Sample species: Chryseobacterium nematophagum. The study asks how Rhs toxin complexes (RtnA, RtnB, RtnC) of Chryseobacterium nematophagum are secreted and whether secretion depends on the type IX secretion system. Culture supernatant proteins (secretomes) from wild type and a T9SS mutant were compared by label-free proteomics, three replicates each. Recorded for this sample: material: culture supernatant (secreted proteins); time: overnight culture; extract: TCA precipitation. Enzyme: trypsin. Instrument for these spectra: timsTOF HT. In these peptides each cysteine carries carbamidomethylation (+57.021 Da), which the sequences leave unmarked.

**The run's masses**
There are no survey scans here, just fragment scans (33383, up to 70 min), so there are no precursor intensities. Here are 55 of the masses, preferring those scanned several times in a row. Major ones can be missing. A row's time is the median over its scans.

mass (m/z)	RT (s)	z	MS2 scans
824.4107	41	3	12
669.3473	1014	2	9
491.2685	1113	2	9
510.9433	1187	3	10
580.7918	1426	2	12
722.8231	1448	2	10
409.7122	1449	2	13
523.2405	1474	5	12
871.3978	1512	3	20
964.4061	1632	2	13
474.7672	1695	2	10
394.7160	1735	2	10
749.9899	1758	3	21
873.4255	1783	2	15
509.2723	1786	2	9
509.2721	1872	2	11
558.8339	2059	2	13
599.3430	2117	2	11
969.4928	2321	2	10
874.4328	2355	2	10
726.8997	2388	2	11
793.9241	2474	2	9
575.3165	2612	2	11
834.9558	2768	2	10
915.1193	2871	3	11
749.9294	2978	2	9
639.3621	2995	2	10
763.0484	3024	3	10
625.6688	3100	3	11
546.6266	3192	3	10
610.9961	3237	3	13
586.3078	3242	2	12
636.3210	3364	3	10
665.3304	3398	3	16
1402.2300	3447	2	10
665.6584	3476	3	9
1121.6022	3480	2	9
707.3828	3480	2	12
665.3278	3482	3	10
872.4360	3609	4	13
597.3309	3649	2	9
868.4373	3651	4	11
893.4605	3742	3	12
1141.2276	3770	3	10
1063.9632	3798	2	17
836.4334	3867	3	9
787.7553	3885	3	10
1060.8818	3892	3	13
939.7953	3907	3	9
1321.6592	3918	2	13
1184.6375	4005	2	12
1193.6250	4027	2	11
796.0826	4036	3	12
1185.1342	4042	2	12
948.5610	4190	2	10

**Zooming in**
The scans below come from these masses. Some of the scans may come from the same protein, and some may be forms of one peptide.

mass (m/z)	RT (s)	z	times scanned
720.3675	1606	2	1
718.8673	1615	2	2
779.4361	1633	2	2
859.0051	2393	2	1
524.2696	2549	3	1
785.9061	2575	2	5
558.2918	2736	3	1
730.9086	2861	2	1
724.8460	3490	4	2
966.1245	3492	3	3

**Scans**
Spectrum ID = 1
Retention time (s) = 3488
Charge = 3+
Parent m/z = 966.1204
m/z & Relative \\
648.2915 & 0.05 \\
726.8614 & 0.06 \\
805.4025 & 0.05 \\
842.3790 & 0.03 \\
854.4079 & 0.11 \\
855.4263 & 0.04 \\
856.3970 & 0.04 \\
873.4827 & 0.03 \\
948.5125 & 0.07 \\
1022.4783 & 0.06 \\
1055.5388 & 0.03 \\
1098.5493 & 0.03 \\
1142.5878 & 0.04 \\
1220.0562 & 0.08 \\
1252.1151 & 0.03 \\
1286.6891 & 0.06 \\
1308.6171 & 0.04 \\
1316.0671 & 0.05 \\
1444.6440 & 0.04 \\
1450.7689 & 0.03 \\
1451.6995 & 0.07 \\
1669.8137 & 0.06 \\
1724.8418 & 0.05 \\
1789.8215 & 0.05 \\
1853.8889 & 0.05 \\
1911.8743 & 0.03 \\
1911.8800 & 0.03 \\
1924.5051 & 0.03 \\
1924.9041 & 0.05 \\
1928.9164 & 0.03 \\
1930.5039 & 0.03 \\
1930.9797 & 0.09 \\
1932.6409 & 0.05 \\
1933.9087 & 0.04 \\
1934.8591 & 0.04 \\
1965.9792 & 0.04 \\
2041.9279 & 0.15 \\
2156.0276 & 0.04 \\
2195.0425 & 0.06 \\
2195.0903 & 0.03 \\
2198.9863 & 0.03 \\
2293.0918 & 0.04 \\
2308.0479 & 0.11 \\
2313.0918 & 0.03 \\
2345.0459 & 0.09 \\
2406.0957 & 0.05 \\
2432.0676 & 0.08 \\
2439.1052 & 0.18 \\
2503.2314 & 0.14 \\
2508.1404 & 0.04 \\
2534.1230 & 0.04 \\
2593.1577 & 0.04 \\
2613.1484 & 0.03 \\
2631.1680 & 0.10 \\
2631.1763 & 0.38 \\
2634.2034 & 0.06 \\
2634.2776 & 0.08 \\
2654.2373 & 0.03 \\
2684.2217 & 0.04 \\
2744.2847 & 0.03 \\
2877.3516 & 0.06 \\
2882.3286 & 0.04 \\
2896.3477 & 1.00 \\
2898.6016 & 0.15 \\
Suggested sequence: MMMPIHIPNYTDFYSSIEHATNVGK
Reliability: probable
Other contenders: n/a
Fragment matches:
y13++: 726.86
b7: 854.41
y8: 855.43
y10: 1055.54
y11: 1142.59
y22++: 1252.12
y23-H2O++: 1308.62
b12: 1444.64
b17: 2041.93
y19: 2156.03
y20: 2293.09
b19: 2308.05
y22: 2503.23
y23: 2634.28
p: 2896.35

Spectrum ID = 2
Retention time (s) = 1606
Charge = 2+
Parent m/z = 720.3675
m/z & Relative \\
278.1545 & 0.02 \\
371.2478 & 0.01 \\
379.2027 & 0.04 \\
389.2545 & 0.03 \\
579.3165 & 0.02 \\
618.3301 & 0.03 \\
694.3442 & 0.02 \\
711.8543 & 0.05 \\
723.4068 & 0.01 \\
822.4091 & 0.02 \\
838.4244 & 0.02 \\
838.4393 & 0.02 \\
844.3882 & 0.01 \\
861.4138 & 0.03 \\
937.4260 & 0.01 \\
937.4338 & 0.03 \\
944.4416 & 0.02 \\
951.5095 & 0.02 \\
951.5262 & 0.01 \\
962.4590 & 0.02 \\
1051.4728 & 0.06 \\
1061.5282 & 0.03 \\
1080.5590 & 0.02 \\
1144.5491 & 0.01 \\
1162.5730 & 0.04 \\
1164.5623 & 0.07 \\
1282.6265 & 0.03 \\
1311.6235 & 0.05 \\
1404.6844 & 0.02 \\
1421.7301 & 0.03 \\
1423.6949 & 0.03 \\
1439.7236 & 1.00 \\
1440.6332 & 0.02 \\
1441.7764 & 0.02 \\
Suggested sequence: KFINDQDTVTMK
Reliability: secure
Other contenders: n/a
Fragment matches:
y2: 278.15
b3-H2O: 371.25
y3: 379.20
b3: 389.25
y5: 579.32
b5: 618.33
y6: 694.34
p-NH3++: 711.85
y7: 822.41
b7-NH3: 844.39
b7: 861.41
y8: 937.43
b8-H2O: 944.44
b8: 962.46
y9: 1051.47
b9: 1061.53
b10-H2O: 1144.55
b10: 1162.57
y10: 1164.56
y11: 1311.62
p: 1439.72

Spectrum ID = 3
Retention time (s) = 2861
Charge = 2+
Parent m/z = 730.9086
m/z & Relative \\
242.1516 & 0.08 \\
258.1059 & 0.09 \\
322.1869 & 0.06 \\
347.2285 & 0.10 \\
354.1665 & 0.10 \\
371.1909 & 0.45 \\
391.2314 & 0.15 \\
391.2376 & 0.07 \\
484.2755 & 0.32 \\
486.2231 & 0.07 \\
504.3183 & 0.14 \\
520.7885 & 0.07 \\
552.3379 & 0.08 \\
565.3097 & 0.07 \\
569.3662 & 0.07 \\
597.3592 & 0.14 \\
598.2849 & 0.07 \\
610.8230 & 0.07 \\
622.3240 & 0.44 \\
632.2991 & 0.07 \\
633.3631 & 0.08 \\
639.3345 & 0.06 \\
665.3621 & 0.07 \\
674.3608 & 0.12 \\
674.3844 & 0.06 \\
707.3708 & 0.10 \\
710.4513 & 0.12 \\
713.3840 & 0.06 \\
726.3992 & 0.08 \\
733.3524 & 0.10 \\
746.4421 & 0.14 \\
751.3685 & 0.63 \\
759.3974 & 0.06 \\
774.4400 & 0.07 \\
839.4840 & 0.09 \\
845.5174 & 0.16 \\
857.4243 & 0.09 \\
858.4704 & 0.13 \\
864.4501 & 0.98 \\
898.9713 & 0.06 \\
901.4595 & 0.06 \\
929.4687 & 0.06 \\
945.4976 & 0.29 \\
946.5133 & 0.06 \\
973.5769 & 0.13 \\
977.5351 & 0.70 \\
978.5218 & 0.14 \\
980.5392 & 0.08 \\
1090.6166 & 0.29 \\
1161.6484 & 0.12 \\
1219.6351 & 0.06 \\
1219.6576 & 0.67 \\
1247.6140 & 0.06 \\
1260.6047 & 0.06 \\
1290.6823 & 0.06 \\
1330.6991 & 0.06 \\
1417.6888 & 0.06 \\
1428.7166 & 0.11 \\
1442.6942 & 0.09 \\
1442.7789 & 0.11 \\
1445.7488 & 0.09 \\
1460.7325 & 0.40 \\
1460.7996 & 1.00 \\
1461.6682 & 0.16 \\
Suggested sequence: IQELLLEGSMLSK
Reliability: secure
Other contenders: n/a
Fragment matches:
b2: 242.15
internal QE: 258.11
y3: 347.23
b3-NH3: 354.17
b3: 371.19
b4: 484.28
y5: 565.31
a5: 569.37
b5: 597.36
y6: 622.32
y12-H2O++: 665.36
y12++: 674.36
b6: 710.45
y7-H2O: 733.35
y7: 751.37
b7: 839.48
y8: 864.45
y9: 977.54
y10: 1090.62
y11: 1219.66
y12-NH3: 1330.70
p: 1460.80

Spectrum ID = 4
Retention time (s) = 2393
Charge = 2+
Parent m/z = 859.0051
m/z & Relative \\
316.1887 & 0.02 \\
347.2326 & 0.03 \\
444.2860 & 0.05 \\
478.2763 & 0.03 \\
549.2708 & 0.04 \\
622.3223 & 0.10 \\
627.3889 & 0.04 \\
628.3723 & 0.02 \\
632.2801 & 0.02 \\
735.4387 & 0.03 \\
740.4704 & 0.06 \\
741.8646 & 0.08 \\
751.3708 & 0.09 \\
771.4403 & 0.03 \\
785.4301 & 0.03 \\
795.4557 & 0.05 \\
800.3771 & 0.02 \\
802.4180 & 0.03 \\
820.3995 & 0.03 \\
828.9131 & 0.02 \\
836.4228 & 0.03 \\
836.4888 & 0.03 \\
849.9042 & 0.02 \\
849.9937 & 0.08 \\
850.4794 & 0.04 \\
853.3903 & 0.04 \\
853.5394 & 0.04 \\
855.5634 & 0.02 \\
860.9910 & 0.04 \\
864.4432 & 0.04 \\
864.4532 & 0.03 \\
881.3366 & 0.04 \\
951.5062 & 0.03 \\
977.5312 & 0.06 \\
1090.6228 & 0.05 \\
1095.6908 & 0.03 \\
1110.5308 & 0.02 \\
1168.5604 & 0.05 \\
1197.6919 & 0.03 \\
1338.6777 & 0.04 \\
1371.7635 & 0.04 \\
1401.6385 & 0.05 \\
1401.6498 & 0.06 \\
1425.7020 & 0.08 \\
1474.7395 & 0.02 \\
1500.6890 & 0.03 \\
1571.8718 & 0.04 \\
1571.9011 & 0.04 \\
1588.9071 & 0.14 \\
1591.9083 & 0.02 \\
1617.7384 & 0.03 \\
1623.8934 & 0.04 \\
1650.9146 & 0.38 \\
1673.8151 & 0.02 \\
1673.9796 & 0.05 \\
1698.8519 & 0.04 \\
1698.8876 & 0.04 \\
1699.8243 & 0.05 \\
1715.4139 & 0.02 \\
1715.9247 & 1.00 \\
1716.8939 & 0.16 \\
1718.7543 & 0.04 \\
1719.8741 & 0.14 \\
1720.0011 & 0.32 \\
Relative to scan 3, the neutral mass is about 256.19 Da heavier. Recurring here: that scan's y3, y6, y7, y8, y9 and y10. Shifted by that mass: scan 3's b3 to 627.39 (b5 here), b4 to 740.47 (b6 here), b5 to 853.54 (b7 here), b7 to 1095.69 (b9 here).
Suggested sequence: KKIQELLLEGSMLSK
Reliability: secure
Other contenders: n/a
Fragment matches:
y3: 347.23
y4: 478.28
y6: 622.32
b5: 627.39
b6: 740.47
y7: 751.37
p-H2O++: 849.99
p-NH3++: 850.48
b7: 853.54
y8: 864.45
y9: 977.53
y10: 1090.62
b9: 1095.69
y14-NH3: 1571.87
y14: 1588.91

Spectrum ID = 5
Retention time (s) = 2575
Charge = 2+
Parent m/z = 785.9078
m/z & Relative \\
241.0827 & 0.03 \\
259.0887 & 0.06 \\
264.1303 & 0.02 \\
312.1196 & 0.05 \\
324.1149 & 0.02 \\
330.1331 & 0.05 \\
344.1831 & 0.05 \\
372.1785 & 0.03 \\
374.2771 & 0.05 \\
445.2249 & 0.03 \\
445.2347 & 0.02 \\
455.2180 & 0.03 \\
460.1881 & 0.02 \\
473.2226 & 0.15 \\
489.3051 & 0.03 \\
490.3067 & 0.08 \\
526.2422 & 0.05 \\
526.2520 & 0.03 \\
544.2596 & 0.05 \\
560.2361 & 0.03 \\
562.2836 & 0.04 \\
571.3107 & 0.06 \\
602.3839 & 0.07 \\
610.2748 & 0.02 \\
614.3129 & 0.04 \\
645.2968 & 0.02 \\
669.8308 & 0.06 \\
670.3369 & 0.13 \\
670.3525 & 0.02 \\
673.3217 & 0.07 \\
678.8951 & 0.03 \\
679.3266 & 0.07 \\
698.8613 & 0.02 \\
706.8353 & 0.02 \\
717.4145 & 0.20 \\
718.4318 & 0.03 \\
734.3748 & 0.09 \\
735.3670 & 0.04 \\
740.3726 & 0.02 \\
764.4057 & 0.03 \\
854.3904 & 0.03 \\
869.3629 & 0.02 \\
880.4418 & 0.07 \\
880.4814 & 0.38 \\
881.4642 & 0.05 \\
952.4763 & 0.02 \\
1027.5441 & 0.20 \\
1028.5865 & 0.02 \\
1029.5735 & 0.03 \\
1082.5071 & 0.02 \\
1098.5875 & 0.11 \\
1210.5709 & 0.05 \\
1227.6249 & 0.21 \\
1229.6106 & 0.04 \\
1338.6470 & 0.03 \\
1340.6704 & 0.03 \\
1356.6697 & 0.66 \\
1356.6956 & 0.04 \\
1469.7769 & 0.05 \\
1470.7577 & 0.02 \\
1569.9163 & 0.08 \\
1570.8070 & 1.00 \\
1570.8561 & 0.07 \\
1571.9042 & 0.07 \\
Suggested sequence: TIEEAFYDLDKVK
Reliability: secure
Other contenders: n/a
Fragment matches:
b3: 344.18
internal IEE: 372.18
y3: 374.28
b4-H2O: 455.22
b4: 473.22
y4: 489.31
b5-H2O: 526.25
b5: 544.26
y5: 602.38
y10++: 614.31
y11-H2O++: 669.83
y11-NH3++: 670.34
b6-H2O: 673.32
y6: 717.41
y12++: 735.37
b7: 854.39
y7: 880.48
y8: 1027.54
b9: 1082.51
y9: 1098.59
y10: 1227.62
y11-H2O: 1338.65
y11: 1356.67
y12: 1469.78
p: 1570.81

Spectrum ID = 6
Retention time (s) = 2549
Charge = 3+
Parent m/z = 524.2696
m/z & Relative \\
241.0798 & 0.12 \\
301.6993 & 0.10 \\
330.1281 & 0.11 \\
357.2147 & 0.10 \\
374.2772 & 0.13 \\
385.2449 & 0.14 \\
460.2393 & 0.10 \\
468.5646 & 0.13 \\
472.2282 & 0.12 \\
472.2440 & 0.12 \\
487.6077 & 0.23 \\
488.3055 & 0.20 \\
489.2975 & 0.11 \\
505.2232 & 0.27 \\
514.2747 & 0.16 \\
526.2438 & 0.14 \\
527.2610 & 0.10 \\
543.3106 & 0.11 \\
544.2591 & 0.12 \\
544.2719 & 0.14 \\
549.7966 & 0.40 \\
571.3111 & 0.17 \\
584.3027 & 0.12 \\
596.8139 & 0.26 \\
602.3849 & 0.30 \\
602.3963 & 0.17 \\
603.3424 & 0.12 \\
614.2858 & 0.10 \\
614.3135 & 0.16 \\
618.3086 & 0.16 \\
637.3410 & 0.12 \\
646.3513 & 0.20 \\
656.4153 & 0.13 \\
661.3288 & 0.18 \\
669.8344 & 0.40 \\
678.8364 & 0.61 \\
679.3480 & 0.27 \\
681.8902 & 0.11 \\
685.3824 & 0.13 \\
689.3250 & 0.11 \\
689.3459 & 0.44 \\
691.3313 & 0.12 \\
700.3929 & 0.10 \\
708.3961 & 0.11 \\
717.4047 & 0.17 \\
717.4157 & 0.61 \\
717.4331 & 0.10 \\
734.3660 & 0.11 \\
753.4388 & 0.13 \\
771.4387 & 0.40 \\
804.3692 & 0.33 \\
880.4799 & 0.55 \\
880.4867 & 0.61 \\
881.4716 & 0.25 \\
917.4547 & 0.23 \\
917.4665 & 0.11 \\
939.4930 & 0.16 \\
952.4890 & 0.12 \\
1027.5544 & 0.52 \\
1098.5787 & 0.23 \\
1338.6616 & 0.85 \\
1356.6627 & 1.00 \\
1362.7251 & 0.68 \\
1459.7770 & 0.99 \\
The same neutral mass as scan 5, in a different charge state and at about the same time. The peaks in common include scan 5's y4, y5, y6, y7, y8, y9, y10++ and y11.
Suggested sequence: TIEEAFYDLDKVK
Reliability: secure
Other contenders: n/a
Fragment matches:
y5++: 301.70
internal EEA: 330.13
internal LDK: 357.21
y3: 374.28
y4: 489.30
y8++: 514.27
b5-H2O: 526.24
b5: 544.26
y9++: 549.80
y5: 602.38
y10++: 614.31
y11-H2O++: 669.83
y11++: 678.84
b6: 691.33
y6-NH3: 700.39
y6: 717.42
y7: 880.48
y8: 1027.55
y9: 1098.58
y11-H2O: 1338.66
y11: 1356.66

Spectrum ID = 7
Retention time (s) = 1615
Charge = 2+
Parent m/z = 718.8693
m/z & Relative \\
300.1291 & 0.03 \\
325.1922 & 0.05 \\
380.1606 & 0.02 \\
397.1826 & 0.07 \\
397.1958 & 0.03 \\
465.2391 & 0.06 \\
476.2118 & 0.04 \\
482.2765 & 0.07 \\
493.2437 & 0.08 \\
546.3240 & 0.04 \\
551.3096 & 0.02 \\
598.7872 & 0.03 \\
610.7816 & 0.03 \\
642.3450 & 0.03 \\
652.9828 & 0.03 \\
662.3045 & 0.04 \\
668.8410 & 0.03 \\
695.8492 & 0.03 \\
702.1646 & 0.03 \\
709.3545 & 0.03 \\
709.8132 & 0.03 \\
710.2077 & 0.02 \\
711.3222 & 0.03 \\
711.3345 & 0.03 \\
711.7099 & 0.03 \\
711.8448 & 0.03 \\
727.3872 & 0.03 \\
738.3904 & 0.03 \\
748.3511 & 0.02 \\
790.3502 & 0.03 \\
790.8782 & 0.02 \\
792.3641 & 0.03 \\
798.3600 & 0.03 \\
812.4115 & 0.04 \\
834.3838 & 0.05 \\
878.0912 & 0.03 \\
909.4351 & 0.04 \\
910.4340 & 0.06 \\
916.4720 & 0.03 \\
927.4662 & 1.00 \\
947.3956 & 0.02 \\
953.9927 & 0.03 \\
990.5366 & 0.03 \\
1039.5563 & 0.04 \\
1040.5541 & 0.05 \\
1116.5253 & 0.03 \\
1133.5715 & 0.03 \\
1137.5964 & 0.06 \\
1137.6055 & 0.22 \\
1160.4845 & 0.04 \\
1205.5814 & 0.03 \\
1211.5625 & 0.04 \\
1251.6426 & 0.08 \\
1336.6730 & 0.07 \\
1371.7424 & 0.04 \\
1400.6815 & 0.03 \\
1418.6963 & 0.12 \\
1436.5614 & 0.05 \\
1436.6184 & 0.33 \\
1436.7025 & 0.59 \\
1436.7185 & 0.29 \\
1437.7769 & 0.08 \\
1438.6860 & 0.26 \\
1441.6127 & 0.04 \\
Suggested sequence: GQNPIPLNNGQER
Reliability: probable
Other contenders: n/a
Fragment matches:
b3: 300.13
b4-NH3: 380.16
b4: 397.18
b5-NH3: 493.24
y7-H2O: 812.41
y8-NH3: 910.43
y8: 927.47
y9: 1040.55
b11: 1133.57
y10: 1137.61
y11: 1251.64
p: 1436.72

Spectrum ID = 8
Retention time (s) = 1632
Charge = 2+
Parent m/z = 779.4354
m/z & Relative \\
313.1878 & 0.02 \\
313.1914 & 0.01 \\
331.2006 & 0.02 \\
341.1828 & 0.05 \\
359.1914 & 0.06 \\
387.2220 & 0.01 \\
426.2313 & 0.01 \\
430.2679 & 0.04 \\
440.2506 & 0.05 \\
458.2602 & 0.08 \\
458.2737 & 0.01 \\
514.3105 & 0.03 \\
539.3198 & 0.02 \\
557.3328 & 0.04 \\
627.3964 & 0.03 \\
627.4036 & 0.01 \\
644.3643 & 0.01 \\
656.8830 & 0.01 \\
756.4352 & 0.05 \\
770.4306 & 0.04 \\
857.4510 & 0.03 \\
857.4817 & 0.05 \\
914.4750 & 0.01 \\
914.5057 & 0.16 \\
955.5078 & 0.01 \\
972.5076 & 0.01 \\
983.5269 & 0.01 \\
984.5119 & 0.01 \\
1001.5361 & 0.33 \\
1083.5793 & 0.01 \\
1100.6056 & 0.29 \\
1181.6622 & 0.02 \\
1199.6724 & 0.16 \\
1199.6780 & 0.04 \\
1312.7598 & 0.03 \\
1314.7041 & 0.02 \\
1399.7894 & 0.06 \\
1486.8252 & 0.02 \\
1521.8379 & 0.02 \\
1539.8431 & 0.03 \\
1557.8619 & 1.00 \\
Suggested sequence: ASSIVVSGTEINRPK
Reliability: secure
Other contenders: n/a
Fragment matches:
a4: 331.20
b4-H2O: 341.18
b4: 359.19
internal SSIV: 387.22
a5: 430.27
b5-H2O: 440.25
b5: 458.26
y4: 514.31
b6-H2O: 539.32
b6: 557.33
y5: 627.40
b7: 644.36
y12++: 656.88
y6: 756.44
p-H2O++: 770.43
y7: 857.48
y8: 914.51
y9-H2O: 983.53
y9-NH3: 984.51
y9: 1001.54
y10-NH3: 1083.58
y10: 1100.61
y11-H2O: 1181.66
y11: 1199.67
y12: 1312.76
b13: 1314.70
y13: 1399.79
y14: 1486.83
p: 1557.86

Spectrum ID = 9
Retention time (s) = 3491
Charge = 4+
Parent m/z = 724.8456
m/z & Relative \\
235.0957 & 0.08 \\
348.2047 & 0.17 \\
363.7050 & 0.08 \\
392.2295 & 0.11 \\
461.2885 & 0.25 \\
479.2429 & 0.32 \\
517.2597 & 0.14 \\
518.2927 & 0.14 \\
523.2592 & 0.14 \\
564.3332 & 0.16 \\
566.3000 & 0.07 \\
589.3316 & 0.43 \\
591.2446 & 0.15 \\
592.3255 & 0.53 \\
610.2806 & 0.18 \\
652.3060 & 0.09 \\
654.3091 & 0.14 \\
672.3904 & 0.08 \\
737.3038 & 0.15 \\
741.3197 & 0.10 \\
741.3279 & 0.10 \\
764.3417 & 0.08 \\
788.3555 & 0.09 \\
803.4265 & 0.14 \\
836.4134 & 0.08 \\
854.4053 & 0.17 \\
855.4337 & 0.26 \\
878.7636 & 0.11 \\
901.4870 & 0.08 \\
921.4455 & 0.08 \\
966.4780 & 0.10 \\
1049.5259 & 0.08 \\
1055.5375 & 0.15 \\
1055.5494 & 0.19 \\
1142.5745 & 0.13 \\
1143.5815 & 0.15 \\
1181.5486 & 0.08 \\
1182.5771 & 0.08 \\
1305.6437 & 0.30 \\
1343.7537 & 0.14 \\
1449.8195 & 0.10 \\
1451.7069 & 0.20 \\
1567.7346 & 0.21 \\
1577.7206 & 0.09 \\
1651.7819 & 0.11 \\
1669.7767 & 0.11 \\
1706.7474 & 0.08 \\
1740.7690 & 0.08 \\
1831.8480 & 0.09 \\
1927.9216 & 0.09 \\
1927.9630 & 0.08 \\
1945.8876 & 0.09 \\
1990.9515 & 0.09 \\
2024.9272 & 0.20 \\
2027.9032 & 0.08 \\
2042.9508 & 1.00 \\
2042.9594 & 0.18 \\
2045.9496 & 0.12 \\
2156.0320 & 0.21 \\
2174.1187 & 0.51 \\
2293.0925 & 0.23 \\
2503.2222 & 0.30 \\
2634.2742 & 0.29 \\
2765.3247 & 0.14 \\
Same neutral mass as scan 1, in a different charge state and at about the same time. The peaks in common include scan 1's b7, y8, y10, y11, y19, y20, y22 and y23.
Suggested sequence: MMMPIHIPNYTDFYSSIEHATNVGK
Reliability: secure
Other contenders: n/a
Fragment matches:
a2: 235.10
internal PIH: 348.20
y7++: 363.71
internal PIHI: 461.29
internal MPIH: 479.24
y5: 518.29
y14+++: 523.26
y6: 589.33
internal PNYTD: 591.24
b6: 741.33
b7-H2O: 836.41
b7: 854.41
y8: 855.43
y23+++: 878.76
y10: 1055.55
y11: 1142.57
y11 isotope: 1143.58
y12: 1305.64
y14: 1567.73
y15-NH3: 1651.78
y16: 1831.85
y17: 1945.89
b17-NH3: 2024.93
y18: 2042.95
y19: 2156.03
y20: 2293.09
y22: 2503.22
y23: 2634.27
y24: 2765.32

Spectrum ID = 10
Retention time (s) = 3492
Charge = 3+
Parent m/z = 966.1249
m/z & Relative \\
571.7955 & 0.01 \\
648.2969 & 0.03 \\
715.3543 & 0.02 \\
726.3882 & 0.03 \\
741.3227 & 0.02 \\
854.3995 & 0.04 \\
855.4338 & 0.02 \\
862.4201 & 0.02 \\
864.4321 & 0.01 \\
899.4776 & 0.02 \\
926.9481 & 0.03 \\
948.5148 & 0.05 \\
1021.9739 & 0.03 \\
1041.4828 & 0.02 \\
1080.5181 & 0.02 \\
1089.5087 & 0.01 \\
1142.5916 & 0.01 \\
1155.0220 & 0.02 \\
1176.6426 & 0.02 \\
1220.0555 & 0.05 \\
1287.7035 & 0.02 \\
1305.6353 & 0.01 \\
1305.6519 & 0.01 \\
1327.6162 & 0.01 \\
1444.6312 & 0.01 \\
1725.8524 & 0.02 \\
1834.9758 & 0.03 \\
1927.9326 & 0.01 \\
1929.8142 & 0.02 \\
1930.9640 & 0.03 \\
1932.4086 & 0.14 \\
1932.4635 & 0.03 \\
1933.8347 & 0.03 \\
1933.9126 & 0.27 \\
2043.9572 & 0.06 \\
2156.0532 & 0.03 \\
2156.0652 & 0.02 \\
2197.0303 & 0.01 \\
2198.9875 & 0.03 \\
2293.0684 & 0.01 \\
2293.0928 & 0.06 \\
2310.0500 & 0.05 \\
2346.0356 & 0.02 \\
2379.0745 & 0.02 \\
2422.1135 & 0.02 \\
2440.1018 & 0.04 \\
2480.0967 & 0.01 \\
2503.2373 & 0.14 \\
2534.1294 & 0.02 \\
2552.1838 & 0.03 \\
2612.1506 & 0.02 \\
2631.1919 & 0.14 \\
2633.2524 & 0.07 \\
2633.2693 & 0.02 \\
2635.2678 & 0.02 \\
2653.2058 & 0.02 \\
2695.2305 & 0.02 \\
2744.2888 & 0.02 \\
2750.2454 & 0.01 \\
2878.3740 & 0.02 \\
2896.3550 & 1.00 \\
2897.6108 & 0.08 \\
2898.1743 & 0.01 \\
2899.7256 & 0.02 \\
Same neutral mass as scan 9, at another charge and at about the same time. Recurring here: that scan's b6, b7, y8, y11, y12, y19, y20 and y22.
Suggested sequence: MMMPIHIPNYTDFYSSIEHATNVGK
Reliability: probable
Other contenders: n/a
Fragment matches:
y11++: 571.80
y7: 726.39
b6: 741.32
b7: 854.40
y8: 855.43
y18++: 1021.97
y11: 1142.59
y12: 1305.64
b12: 1444.63
y19: 2156.05
y20: 2293.09
b20: 2379.07
b21: 2480.10
y22: 2503.24
b24: 2750.25
p: 2896.36

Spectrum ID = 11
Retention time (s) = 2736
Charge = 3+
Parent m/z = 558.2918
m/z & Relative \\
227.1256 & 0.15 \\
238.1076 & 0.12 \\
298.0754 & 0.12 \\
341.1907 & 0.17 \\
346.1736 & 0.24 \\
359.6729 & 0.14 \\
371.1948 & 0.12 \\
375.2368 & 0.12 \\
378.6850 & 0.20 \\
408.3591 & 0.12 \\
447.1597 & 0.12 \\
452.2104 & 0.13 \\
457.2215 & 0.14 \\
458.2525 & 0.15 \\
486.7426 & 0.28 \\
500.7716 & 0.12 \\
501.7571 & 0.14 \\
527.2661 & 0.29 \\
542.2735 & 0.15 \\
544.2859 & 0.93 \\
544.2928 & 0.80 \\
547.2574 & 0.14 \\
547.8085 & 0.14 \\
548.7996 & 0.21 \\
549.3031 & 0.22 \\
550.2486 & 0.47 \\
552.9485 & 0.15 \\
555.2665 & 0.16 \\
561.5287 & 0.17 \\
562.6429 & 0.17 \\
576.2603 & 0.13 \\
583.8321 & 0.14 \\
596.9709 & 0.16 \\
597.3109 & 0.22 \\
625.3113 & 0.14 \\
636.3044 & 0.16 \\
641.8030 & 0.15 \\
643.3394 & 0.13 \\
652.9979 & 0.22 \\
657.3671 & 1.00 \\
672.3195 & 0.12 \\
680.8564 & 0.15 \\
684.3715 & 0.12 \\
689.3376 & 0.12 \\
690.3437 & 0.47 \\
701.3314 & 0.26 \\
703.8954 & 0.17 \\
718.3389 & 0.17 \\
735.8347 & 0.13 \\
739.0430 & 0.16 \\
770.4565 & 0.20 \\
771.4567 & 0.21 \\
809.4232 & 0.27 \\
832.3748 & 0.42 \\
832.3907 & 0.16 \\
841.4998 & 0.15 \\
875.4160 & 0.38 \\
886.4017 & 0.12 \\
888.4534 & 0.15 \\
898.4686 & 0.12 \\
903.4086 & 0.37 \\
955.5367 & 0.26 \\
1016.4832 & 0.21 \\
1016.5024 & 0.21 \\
Suggested sequence: MFRDPANALLPNWK
Reliability: probable
Other contenders: n/a
Fragment matches:
b6++: 359.67
b8++: 452.21
y4-NH3: 527.27
y4: 544.29
b4: 550.25
y5: 657.37
a6: 690.34
b6: 718.34
y6: 770.46
b7: 832.37
y7: 841.50
a8: 875.42
b8-NH3: 886.40
b8: 903.41
y8: 955.54
b9: 1016.50

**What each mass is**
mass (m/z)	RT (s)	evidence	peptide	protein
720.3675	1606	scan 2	KFINDQDTVTMK	fahA
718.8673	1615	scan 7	GQNPIPLNNGQER	fahA
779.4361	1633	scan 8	ASSIVVSGTEINRPK	fahA
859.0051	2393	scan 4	KKIQELLLEGSMLSK	fahA
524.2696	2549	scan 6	TIEEAFYDLDKVK	fahA
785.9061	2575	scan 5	TIEEAFYDLDKVK	fahA
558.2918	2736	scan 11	MFRDPANALLPNWK	fahA
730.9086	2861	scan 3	IQELLLEGSMLSK	fahA
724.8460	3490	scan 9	MMMPIHIPNYTDFYSSIEHATNVGK	fahA
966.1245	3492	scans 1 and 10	MMMPIHIPNYTDFYSSIEHATNVGK	fahA

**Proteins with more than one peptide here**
- Scans 1, 2, 3, 4, 5, 6, 7, 8, 9, 10 and 11: 8 peptides of fumarylacetoacetase (fahA, A0A3M7LA29). These scans cover residues 84-98, 102-153, 163-177 and 368-392 of its 415 residues.